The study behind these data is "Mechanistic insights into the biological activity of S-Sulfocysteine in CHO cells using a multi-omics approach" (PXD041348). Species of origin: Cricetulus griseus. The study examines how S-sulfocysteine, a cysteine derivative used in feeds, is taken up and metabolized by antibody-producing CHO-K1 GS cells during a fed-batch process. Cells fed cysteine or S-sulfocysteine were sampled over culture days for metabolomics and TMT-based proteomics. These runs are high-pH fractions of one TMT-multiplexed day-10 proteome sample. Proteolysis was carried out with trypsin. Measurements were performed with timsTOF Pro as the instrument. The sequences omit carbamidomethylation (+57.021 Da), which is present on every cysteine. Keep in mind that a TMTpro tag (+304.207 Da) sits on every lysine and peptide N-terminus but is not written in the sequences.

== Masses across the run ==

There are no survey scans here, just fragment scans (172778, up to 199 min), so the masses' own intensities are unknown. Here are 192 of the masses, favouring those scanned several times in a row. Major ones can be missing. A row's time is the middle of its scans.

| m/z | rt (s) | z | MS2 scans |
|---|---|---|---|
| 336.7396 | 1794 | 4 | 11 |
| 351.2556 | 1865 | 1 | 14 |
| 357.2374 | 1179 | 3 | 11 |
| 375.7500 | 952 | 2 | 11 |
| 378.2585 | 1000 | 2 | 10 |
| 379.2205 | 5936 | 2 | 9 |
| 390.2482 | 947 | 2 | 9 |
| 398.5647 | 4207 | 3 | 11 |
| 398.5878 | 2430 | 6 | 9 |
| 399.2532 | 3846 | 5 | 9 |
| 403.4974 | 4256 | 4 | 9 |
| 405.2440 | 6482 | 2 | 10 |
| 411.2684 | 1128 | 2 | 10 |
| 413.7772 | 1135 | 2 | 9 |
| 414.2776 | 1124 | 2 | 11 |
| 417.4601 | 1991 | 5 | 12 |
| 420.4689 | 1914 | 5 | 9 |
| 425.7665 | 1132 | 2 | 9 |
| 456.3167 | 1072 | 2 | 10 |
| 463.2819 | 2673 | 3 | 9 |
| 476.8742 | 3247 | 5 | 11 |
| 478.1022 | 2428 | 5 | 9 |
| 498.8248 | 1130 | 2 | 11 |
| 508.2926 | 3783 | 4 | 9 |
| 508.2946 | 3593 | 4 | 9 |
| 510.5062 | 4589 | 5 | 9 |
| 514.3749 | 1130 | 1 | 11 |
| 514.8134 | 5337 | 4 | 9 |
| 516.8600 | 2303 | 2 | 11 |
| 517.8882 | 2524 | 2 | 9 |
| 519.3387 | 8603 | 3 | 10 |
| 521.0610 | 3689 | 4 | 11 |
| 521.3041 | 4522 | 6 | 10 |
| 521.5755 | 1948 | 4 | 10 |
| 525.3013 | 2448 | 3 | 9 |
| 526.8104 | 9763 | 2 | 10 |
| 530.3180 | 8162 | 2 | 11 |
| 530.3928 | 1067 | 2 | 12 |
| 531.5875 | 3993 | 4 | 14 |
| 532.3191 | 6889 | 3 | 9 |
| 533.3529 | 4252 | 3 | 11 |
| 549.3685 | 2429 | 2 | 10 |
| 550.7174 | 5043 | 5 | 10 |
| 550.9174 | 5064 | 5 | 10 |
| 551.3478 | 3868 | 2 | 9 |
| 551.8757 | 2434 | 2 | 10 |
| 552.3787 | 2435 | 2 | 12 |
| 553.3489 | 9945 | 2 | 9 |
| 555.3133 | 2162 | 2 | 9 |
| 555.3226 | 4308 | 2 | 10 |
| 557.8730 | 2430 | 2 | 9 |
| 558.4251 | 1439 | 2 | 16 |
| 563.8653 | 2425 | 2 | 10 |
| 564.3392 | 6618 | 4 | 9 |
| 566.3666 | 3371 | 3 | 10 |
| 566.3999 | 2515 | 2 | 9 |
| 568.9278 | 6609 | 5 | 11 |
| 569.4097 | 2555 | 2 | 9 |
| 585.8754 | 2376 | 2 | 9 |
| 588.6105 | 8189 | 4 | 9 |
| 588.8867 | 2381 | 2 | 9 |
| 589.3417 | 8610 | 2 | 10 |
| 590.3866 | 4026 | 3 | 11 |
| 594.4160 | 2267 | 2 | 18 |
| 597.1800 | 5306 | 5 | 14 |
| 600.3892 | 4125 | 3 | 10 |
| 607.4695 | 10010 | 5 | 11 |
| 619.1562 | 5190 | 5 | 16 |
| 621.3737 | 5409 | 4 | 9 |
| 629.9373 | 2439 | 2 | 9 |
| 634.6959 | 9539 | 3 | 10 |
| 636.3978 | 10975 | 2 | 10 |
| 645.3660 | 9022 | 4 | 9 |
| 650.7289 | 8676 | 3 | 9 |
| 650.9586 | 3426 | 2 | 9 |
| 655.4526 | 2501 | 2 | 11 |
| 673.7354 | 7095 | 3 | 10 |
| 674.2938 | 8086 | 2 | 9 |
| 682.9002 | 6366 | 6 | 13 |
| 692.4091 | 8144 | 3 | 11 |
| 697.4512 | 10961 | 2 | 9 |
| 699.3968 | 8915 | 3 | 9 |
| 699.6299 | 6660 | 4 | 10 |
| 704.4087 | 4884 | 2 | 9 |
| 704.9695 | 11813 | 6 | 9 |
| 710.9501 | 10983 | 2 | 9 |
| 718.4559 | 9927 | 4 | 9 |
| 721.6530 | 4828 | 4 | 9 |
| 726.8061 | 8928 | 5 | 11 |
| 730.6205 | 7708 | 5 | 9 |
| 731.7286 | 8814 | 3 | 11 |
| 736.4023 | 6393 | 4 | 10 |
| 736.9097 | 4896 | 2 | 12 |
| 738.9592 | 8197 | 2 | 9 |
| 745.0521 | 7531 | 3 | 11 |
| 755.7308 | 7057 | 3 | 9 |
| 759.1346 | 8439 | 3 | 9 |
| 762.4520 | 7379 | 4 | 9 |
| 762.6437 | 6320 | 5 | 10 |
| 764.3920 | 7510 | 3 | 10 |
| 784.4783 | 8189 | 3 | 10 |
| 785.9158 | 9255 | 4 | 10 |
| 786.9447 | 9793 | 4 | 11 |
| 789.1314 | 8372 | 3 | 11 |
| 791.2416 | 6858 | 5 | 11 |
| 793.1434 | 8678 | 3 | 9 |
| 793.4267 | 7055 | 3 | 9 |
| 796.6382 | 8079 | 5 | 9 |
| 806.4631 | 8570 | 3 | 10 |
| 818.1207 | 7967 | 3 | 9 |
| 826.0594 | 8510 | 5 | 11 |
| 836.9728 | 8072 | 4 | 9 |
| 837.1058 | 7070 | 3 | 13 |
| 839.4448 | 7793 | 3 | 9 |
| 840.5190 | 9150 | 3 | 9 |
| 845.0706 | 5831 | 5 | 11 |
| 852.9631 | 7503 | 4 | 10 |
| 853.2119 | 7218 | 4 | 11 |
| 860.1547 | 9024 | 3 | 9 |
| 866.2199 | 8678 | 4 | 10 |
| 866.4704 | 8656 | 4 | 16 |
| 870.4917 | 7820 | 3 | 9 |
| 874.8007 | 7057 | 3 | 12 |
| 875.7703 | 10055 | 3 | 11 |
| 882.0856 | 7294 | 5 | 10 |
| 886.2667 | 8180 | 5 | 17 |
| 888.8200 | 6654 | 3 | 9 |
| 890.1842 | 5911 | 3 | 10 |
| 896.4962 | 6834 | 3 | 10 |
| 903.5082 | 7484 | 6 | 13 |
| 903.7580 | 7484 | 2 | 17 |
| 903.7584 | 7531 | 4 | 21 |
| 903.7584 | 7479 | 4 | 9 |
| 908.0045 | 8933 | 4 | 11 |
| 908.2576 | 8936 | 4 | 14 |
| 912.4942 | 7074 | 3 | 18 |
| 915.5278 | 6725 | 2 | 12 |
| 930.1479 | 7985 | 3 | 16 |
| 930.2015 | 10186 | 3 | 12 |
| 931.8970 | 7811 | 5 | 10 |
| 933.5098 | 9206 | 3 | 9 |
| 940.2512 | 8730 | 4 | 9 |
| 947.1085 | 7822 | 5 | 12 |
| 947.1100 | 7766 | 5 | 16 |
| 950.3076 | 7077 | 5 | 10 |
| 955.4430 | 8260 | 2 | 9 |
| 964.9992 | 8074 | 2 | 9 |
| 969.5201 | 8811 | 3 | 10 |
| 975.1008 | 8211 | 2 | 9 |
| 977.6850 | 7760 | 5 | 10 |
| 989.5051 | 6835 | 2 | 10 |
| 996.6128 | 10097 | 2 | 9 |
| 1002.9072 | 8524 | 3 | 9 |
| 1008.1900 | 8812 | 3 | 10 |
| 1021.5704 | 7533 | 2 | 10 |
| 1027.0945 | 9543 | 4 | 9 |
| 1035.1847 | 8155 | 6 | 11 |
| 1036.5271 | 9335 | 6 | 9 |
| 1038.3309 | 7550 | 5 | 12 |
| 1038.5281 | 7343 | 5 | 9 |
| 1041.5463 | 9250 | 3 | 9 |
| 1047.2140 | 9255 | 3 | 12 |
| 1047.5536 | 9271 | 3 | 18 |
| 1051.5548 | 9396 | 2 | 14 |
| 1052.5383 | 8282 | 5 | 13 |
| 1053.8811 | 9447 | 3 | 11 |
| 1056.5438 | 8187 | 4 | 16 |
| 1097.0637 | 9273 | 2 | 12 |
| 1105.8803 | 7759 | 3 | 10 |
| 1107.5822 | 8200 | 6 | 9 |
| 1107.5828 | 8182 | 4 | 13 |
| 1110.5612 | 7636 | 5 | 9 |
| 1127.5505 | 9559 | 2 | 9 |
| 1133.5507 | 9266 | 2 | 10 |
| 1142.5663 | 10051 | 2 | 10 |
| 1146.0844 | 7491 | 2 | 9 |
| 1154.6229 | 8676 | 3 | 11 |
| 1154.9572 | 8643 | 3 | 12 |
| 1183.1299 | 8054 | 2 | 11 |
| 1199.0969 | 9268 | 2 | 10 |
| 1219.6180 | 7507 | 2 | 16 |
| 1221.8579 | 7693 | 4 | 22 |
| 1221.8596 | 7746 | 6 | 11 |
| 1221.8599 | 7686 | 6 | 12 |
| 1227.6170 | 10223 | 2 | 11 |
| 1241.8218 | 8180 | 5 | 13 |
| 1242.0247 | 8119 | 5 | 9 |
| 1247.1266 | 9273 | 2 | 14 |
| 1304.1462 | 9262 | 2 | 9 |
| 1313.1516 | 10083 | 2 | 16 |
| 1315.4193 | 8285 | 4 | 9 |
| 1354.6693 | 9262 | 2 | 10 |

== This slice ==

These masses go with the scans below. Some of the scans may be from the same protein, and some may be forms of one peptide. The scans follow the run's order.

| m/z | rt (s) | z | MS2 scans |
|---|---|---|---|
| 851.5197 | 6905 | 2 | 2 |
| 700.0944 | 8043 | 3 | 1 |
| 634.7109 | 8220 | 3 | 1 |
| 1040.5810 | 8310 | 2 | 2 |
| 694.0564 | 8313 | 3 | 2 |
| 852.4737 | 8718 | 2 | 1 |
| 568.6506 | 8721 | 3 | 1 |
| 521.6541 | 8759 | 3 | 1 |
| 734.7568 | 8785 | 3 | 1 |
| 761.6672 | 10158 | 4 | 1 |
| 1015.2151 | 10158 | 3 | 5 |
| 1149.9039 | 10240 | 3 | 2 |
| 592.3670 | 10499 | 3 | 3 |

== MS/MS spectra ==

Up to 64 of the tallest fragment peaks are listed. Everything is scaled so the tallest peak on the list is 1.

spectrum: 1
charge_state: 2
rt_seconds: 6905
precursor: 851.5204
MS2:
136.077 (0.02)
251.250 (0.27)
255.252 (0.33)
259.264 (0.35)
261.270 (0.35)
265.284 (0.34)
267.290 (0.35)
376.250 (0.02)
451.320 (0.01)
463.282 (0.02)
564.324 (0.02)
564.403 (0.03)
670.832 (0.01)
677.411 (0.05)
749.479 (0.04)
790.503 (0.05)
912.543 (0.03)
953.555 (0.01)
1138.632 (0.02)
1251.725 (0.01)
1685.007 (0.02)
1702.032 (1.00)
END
Peak assignments:
136.08 immonium Y
376.25 b1
451.32 y1
463.28 b2
564.32 b3
564.40 y2
677.41 b4
749.48 y4
790.50 b5
912.54 y5
953.56 b6
1138.63 b8
1251.73 b9
1702.03 p
Putative peptide: ASTLLYGQLK (0.90)
From: DnaJ homolog subfamily C member 10 (H671_6g15452, A0A061HZF8)

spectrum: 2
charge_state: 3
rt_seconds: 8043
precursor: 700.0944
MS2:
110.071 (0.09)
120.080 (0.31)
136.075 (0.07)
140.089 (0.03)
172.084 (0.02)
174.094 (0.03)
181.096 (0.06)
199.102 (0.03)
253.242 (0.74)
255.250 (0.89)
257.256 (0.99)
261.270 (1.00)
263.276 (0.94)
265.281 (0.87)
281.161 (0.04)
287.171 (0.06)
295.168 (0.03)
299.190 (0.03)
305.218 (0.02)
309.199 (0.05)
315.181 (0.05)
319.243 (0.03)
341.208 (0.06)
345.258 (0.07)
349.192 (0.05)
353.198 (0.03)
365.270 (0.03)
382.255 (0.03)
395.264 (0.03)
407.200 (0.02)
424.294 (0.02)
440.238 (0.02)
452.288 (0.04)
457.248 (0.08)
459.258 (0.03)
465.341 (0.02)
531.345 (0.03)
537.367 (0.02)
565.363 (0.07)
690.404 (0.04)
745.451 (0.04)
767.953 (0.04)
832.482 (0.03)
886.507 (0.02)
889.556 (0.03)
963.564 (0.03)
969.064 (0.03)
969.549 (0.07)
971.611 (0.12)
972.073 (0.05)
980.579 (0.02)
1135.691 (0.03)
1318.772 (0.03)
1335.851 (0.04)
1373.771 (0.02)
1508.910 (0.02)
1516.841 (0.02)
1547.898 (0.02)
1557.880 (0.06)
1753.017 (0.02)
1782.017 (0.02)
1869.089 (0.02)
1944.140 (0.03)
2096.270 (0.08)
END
Peak assignments:
120.08 immonium F
424.29 a1
452.29 b1
457.25 y4
537.37 a2
565.36 b2
745.45 b4-H2O
832.48 b5-H2O
889.56 y5
971.61 y6-NH3
1135.69 y7
1318.77 y9-NH3
Putative peptide: FLPTSIFVKPQGR (0.90)
From: Trafficking protein particle complex subunit 11 (Trappc11, A0A3L7IJD9)

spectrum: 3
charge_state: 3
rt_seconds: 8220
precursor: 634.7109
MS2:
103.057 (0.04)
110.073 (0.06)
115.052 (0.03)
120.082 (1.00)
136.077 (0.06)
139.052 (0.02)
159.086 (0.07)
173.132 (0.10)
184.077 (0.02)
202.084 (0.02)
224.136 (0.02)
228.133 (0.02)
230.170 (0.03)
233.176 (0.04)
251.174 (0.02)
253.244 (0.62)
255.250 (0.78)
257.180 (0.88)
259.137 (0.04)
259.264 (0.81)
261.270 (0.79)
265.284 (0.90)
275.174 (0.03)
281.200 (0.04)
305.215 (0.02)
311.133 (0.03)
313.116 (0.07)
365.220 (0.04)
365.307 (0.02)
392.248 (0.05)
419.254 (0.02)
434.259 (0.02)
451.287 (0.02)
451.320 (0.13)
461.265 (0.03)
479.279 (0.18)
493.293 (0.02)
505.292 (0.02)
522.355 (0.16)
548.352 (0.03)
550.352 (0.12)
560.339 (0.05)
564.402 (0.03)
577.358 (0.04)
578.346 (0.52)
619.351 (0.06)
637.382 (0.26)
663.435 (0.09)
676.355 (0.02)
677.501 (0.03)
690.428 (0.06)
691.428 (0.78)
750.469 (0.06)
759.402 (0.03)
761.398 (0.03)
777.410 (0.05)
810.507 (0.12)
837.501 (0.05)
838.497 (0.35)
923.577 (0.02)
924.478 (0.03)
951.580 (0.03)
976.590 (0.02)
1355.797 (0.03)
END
Peak assignments:
120.08 immonium F
305.22 cleaved tag
392.25 b1
419.25 y5^2
451.29 a2
451.32 y1
461.27 b2-H2O
479.28 b2
522.36 y2
550.35 a3
560.34 b3-H2O
578.35 b3
637.38 y3
663.44 a4
691.43 b4
750.47 y4
810.51 a5
837.50 y5
838.50 b5
951.58 b6
Putative peptide: SSVLFLNSLDAK (0.99)
From: DnaJ homolog subfamily C member 10 (H671_6g15452, A0A061HZF8)

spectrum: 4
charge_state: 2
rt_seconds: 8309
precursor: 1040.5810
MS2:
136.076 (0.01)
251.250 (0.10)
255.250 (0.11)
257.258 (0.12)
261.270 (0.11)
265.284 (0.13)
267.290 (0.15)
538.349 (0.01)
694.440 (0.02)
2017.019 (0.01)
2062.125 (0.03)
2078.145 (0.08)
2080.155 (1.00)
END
Peak assignments:
136.08 immonium Y
538.35 y2
694.44 y4
2080.16 p
Putative peptide: TDQNFYSLLGVSK (0.60) / anything else (0.40)
From: DnaJ homolog subfamily C member 10 (H671_6g15452, A0A061HZF8), if the peptide is right

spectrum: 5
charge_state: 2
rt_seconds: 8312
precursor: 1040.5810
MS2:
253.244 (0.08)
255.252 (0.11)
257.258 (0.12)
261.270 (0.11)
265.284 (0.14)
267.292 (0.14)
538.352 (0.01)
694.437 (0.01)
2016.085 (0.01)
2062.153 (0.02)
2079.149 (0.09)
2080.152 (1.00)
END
Peak assignments:
538.35 y2
694.44 y4
2080.15 p
Putative peptide: TDQNFYSLLGVSK (0.60) / anything else (0.40)
From: DnaJ homolog subfamily C member 10 (H671_6g15452, A0A061HZF8), if the peptide is right

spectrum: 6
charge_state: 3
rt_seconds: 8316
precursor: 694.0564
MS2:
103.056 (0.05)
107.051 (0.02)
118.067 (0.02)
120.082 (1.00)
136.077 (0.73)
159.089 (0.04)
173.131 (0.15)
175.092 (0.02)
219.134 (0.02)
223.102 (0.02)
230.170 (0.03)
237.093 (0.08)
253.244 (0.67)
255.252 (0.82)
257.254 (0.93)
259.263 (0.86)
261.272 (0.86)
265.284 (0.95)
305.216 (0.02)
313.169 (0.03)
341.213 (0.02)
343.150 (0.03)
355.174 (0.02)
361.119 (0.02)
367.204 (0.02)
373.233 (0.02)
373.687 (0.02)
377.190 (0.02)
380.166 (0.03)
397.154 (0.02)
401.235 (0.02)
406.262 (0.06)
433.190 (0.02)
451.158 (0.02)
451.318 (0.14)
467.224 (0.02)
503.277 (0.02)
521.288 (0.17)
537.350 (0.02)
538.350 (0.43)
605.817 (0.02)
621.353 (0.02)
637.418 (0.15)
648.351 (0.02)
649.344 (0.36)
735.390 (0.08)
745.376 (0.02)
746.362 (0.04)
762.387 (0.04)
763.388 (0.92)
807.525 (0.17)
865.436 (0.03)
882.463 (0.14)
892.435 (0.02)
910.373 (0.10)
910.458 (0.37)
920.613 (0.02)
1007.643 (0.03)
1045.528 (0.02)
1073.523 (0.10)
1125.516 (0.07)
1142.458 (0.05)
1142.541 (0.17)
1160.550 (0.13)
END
Peak assignments:
120.08 immonium F
136.08 immonium Y
305.22 cleaved tag
406.26 b1
451.32 y1
503.28 b2-H2O
521.29 b2
538.35 y2
621.35 a3
637.42 y3
649.34 b3
735.39 a4
745.38 b4-H2O
746.36 b4-NH3
763.39 b4
807.53 y5
882.46 a5
910.46 b5
920.61 y6
1007.64 y7
1045.53 a6
1073.52 b6
1142.54 b7-H2O
1160.55 b7
Putative peptide: TDQNFYSLLGVSK (0.99)
From: DnaJ homolog subfamily C member 10 (H671_6g15452, A0A061HZF8)

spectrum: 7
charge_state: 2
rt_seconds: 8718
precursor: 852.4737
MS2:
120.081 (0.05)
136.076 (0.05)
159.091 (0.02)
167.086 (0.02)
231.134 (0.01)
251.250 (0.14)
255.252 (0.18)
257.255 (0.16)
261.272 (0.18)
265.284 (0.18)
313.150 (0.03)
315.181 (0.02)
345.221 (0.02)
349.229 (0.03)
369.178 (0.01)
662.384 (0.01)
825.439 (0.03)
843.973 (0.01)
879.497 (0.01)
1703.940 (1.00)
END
Peak assignments:
120.08 immonium F
136.08 immonium Y
662.38 b4
825.44 b5
843.97 p-NH3^2
879.50 y7
1703.94 p
Putative peptide: GVNSYPSLFIFR (0.60) / anything else (0.40)
From: DnaJ homolog subfamily C member 10 (H671_6g15452, A0A061HZF8), if the peptide is right

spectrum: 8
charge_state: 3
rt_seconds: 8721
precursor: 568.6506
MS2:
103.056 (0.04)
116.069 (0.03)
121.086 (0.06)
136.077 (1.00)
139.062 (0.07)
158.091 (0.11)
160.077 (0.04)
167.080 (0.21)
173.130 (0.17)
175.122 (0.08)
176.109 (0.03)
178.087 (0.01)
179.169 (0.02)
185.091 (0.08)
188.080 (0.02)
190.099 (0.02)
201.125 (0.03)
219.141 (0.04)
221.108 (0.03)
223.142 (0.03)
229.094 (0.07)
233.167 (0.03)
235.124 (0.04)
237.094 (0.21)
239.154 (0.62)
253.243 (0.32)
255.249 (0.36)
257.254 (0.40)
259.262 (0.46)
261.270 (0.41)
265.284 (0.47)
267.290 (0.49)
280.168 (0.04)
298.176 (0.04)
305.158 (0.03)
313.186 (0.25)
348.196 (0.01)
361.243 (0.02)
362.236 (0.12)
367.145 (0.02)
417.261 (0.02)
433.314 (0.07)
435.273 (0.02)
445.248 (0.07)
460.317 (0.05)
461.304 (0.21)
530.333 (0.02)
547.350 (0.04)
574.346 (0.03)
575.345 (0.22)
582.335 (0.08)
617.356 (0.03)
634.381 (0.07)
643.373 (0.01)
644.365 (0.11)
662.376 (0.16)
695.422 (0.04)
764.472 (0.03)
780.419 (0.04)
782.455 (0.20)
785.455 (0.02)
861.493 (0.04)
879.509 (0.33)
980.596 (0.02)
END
Peak assignments:
136.08 immonium Y
158.09 y1-NH3
175.12 y1
298.18 internal-PSL
305.16 y2-NH3
362.24 b1
417.26 y3-H2O
433.31 a2
435.27 y3
461.30 b2
547.35 a3
575.35 b3
582.34 y4
634.38 a4
644.37 b4-H2O
662.38 b4
695.42 y5
782.46 y6
861.49 y7-H2O
879.51 y7
Putative peptide: GVNSYPSLFIFR (0.99)
From: DnaJ homolog subfamily C member 10 (H671_6g15452, A0A061HZF8)

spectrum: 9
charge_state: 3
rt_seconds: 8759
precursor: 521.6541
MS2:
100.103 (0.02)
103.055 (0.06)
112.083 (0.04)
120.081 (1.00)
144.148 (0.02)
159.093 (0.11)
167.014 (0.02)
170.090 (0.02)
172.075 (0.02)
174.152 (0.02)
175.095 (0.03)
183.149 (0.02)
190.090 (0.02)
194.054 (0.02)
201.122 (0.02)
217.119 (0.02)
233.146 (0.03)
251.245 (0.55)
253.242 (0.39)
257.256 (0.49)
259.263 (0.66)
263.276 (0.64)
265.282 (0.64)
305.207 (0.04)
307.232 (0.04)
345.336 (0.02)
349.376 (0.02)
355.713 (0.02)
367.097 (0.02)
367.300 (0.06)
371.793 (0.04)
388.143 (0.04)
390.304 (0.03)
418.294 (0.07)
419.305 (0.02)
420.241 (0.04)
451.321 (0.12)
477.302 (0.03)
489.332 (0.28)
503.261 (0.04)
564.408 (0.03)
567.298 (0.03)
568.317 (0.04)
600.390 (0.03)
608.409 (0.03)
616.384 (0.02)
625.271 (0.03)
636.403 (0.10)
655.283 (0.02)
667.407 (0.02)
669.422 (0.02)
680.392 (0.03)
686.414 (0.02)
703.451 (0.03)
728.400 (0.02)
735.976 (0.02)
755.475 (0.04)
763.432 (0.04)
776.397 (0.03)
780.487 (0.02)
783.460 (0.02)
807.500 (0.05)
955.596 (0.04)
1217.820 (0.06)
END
Peak assignments:
120.08 immonium F
390.30 a1
418.29 b1
451.32 y1
489.33 b2
564.41 y2
608.41 a3
636.40 b3
755.48 a4
780.49 y4
783.46 b4
Putative peptide: IAFFSELK (0.98)
From: Trafficking protein particle complex subunit 11 (Trappc11, A0A3L7IJD9)

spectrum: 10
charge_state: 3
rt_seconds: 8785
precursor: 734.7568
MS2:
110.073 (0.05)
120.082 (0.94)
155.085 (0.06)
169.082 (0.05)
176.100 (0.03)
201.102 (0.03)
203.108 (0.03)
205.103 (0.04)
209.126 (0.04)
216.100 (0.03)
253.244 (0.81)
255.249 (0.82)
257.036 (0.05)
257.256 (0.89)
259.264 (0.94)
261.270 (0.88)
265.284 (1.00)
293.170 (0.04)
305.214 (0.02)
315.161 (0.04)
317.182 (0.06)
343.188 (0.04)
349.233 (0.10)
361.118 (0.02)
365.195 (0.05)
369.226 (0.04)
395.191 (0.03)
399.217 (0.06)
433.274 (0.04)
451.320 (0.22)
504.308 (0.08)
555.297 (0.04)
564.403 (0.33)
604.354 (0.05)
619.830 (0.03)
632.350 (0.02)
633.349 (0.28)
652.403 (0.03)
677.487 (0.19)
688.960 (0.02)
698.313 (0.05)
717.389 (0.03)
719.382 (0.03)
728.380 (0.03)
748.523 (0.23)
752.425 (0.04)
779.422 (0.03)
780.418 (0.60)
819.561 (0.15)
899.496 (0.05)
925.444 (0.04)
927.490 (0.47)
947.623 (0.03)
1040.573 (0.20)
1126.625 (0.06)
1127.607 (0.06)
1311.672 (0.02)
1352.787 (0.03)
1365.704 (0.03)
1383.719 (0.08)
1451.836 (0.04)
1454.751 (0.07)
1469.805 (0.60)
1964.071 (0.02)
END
Peak assignments:
120.08 immonium F
305.21 cleaved tag
433.27 b1
451.32 y1
504.31 b2
564.40 y2
633.35 b3
677.49 y3
748.52 y4
752.43 a4
780.42 b4
819.56 y5
899.50 a5
927.49 b5
947.62 y6
1040.57 b6
1127.61 b7
1365.70 b9-H2O
1383.72 b9
1454.75 b10
Putative peptide: QAEFFLSQQAALLK (0.90)
From: Anaphase-promoting complex subunit 5 (Anapc5, A0A8C2LDW9)

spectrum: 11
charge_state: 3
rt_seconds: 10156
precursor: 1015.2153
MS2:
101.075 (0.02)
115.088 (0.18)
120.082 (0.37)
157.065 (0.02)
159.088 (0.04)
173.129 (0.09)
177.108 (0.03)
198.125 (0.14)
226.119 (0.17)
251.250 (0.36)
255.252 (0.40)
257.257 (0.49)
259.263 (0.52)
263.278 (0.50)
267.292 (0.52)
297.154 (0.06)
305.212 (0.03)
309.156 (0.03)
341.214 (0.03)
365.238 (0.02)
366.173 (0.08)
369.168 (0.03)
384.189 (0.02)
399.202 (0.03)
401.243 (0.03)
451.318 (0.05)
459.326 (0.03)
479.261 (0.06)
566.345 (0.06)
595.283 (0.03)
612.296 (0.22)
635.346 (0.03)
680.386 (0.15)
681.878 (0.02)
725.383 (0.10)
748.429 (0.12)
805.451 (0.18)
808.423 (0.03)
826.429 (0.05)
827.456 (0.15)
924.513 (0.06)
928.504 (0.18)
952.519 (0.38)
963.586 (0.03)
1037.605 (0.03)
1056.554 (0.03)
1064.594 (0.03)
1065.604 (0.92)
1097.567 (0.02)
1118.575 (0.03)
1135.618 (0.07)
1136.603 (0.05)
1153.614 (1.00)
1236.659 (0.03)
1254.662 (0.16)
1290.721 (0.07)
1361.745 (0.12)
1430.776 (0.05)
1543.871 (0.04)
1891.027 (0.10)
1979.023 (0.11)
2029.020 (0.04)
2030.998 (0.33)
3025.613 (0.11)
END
Peak assignments:
120.08 immonium F
198.13 internal-PQ-CO
226.12 internal-PQ
297.15 internal-PQA
305.21 cleaved tag
384.19 internal-PQAS
451.32 y1
566.35 y2
612.30 internal-PQASID
635.35 b3
680.39 y3
748.43 b4
805.45 b5
827.46 y4
928.50 y5
952.52 b6
1037.61 a7
1056.55 y6
1065.60 b7
1153.61 y7
1236.66 y8-H2O
1254.66 y8
1290.72 b9
1361.75 b10
1430.78 b11-H2O
1891.03 b15
1979.02 y15
Putative peptide: SWGLGFLPQASIDLTPQTFNDK (0.99)
From: DnaJ homolog subfamily C member 10 (H671_6g15452, A0A061HZF8)

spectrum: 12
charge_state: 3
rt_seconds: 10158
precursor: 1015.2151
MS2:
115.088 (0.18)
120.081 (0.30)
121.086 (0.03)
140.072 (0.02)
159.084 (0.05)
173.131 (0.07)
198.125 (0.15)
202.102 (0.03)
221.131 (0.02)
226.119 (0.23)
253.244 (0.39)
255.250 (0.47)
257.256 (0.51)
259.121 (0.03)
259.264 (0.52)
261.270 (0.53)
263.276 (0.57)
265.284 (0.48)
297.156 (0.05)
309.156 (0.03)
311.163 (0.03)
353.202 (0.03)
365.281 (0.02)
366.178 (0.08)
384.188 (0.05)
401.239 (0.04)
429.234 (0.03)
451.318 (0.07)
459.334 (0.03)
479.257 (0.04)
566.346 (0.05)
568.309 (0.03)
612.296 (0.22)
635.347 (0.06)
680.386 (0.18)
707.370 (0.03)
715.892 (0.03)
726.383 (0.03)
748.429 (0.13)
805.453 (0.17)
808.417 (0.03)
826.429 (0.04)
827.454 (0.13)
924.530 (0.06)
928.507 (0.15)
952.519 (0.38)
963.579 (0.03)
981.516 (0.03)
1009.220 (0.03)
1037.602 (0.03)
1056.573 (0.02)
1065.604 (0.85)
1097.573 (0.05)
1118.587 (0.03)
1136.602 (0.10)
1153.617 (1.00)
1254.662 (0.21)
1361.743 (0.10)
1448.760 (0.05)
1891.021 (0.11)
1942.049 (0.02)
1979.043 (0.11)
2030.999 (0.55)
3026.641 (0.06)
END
The same precursor as scan 11 and at about the same time. Recurring here: that scan's y2, y3, y4, y5, y6, y7, y8 and y15.
Peak assignments:
120.08 immonium F
121.09 immonium F 13C
198.13 internal-PQ-CO
226.12 internal-PQ
297.16 internal-PQA
384.19 internal-PQAS
429.23 internal-SIDL
451.32 y1
566.35 y2
568.31 y7-H2O^2
612.30 internal-PQASID
635.35 b3
680.39 y3
748.43 b4
805.45 b5
827.45 y4
924.53 a6
928.51 y5
952.52 b6
981.52 y15-NH3^2
1009.22 p-H2O^3
1037.60 a7
1056.57 y6
1065.60 b7
1136.60 y7-NH3
1153.62 y7
1254.66 y8
1361.74 b10
1891.02 b15
1979.04 y15
Putative peptide: SWGLGFLPQASIDLTPQTFNDK (0.99)
From: DnaJ homolog subfamily C member 10 (H671_6g15452, A0A061HZF8)

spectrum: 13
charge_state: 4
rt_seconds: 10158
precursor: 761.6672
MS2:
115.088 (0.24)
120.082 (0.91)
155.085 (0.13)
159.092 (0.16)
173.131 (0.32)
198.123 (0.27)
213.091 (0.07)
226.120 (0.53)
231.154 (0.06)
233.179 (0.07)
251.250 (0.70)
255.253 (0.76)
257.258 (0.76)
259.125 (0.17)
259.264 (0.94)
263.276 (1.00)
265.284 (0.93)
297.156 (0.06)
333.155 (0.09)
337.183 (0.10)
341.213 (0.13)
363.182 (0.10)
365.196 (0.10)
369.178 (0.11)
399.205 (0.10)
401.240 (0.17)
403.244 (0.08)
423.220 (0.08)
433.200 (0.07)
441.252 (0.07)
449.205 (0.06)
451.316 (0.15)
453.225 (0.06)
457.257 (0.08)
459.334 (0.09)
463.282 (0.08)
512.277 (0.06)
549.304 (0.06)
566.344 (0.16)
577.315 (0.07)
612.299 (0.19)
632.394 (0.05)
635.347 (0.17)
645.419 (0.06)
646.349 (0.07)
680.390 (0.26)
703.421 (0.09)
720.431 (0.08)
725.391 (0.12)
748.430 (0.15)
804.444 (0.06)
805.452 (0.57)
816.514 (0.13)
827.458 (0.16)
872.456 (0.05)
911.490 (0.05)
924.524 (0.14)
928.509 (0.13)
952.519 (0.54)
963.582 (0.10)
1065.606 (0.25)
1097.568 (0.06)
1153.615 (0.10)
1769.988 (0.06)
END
Same neutral mass as scan 11, in a different charge state and at about the same time. Recurring here: that scan's b6, b7, y1, y2, y3, y4, y5 and y7.
Peak assignments:
120.08 immonium F
159.09 immonium W
297.16 internal-PQA
451.32 y1
566.34 y2
577.32 y7^2
612.30 internal-PQASID
635.35 b3
680.39 y3
720.43 a4
748.43 b4
805.45 b5
827.46 y4
924.52 a6
928.51 y5
952.52 b6
1065.61 b7
1153.62 y7
Putative peptide: SWGLGFLPQASIDLTPQTFNDK (0.99)
From: DnaJ homolog subfamily C member 10 (H671_6g15452, A0A061HZF8)
Looks chimeric with: VLDALFPCVQGGTTAIPGAFGCGK (4+), giving b3 632.39, y4 725.39, b5 816.51, y5 872.46, b6 963.58, y8 1097.57

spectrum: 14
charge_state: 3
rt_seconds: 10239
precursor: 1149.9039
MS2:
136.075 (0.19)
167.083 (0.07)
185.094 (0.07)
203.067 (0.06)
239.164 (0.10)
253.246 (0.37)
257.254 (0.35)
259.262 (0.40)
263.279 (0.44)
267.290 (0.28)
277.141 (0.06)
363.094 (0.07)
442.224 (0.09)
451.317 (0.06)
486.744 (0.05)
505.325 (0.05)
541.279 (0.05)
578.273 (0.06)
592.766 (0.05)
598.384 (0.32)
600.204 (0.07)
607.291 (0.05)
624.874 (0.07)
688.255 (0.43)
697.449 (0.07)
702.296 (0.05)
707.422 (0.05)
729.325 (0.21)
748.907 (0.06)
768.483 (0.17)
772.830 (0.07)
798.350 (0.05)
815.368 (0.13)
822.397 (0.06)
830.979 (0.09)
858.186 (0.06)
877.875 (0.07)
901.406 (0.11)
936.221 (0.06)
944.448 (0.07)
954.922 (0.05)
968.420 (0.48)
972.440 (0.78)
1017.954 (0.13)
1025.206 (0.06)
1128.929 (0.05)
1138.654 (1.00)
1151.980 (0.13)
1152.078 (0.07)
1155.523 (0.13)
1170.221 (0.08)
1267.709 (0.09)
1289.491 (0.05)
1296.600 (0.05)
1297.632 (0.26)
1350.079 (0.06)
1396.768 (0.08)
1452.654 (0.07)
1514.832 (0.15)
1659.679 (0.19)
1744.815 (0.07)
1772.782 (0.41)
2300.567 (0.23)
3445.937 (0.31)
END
Peak assignments:
136.08 immonium Y
363.09 internal-DCS
451.32 y1
541.28 internal-PCLAV
598.38 y2
688.26 internal-PDICSD
697.45 y3
768.48 y4
901.41 b5
972.44 b6
1138.65 y7
1396.77 y9-NH3
1659.68 b12
1772.78 b13
Putative peptide: FDCSSAPDICSDLYVFQPCLAVFK (0.90)
From: DnaJ homolog subfamily C member 10 (H671_6g15452, A0A061HZF8)

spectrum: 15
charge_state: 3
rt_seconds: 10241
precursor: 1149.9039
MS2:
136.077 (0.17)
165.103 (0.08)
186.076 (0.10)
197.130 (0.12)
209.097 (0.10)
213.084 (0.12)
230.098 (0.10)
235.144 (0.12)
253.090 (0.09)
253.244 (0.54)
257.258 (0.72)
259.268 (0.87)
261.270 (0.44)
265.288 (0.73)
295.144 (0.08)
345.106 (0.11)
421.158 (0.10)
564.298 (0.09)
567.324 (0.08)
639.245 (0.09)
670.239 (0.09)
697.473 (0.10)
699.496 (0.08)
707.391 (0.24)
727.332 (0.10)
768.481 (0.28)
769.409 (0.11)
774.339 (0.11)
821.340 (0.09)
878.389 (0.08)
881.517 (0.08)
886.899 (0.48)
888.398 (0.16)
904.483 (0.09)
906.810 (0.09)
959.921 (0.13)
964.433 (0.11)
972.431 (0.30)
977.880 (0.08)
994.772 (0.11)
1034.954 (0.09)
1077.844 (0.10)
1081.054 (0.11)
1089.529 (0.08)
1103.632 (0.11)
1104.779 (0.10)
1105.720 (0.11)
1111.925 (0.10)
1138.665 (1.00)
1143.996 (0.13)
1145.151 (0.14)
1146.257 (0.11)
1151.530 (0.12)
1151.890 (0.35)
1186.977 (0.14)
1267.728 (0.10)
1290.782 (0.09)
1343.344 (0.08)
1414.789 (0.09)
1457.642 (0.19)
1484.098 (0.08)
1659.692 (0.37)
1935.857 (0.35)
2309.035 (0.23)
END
The same precursor as scan 14 and at about the same time. Recurring here: that scan's b6, b12, y4 and y7.
Peak assignments:
136.08 immonium Y
707.39 y9^2
727.33 b3
768.48 y4
972.43 b6
1138.67 y7
1457.64 b10
1659.69 b12
1935.86 b14
Putative peptide: FDCSSAPDICSDLYVFQPCLAVFK (0.90)
From: DnaJ homolog subfamily C member 10 (H671_6g15452, A0A061HZF8)

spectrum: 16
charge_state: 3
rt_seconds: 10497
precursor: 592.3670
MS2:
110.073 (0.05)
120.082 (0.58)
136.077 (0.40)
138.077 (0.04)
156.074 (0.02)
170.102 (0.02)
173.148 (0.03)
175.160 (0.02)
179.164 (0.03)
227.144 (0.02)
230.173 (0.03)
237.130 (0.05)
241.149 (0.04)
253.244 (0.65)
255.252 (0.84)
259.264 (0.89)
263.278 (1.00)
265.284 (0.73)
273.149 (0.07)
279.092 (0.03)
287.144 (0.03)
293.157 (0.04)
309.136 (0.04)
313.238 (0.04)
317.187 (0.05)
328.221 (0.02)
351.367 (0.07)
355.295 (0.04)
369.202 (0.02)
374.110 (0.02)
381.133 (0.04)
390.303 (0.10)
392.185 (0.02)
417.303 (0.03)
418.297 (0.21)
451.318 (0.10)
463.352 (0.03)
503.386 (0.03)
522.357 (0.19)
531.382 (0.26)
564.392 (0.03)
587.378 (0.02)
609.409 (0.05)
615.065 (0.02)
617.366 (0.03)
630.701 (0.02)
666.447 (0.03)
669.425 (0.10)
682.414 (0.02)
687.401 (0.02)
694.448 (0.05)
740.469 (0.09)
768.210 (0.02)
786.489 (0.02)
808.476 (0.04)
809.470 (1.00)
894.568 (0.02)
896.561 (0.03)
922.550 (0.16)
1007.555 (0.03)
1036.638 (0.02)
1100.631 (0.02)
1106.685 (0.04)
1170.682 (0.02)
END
Peak assignments:
120.08 immonium F
136.08 immonium Y
390.30 a1
418.30 b1
451.32 y1
503.39 a2
522.36 y2
531.38 b2
666.45 a3
669.43 y3
694.45 b3
740.47 y4
809.47 b4
922.55 b5
1106.69 b7
Putative peptide: ILYDILAFAK (0.99)
From: DnaJ homolog subfamily C member 10 (H671_6g15452, A0A061HZF8)

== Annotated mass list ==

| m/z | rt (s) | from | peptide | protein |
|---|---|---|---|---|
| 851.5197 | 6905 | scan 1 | ASTLLYGQLK | DnaJ homolog subfamily C member 10 (A0A061HZF8) |
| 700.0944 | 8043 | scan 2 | FLPTSIFVKPQGR | Trappc11 |
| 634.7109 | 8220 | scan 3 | SSVLFLNSLDAK | DnaJ homolog subfamily C member 10 (A0A061HZF8) |
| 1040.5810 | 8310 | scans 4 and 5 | TDQNFYSLLGVSK (uncertain) | DnaJ homolog subfamily C member 10 (A0A061HZF8), if the peptide is right |
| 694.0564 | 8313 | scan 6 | TDQNFYSLLGVSK | DnaJ homolog subfamily C member 10 (A0A061HZF8) |
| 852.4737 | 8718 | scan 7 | GVNSYPSLFIFR (uncertain) | DnaJ homolog subfamily C member 10 (A0A061HZF8), if the peptide is right |
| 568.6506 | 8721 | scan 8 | GVNSYPSLFIFR | DnaJ homolog subfamily C member 10 (A0A061HZF8) |
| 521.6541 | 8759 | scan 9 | IAFFSELK | Trappc11 |
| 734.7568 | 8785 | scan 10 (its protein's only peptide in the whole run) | QAEFFLSQQAALLK | Anapc5 (rests on one peptide) |
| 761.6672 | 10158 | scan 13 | SWGLGFLPQASIDLTPQTFNDK | DnaJ homolog subfamily C member 10 (A0A061HZF8) |
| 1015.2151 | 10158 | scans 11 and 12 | SWGLGFLPQASIDLTPQTFNDK | DnaJ homolog subfamily C member 10 (A0A061HZF8) |
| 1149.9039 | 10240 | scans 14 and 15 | FDCSSAPDICSDLYVFQPCLAVFK | DnaJ homolog subfamily C member 10 (A0A061HZF8) |
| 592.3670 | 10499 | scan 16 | ILYDILAFAK | DnaJ homolog subfamily C member 10 (A0A061HZF8) |

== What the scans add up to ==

- Scans 1, 3, 6, 8, 11, 12, 13, 14, 15 and 16: 7 peptides of DnaJ homolog subfamily C member 10 (H671_6g15452, A0A061HZF8). These scans cover residues 32-44, 197-208, 326-337, 401-424, 439-448, 493-502 and 662-683 of its 838 residues. Scans 4, 5 and 7 may belong here too.
- Scans 2 and 9: 2 peptides of Trafficking protein particle complex subunit 11 (Trappc11, A0A3L7IJD9). These scans cover residues 230-237 and 1111-1123 of its 1133 residues.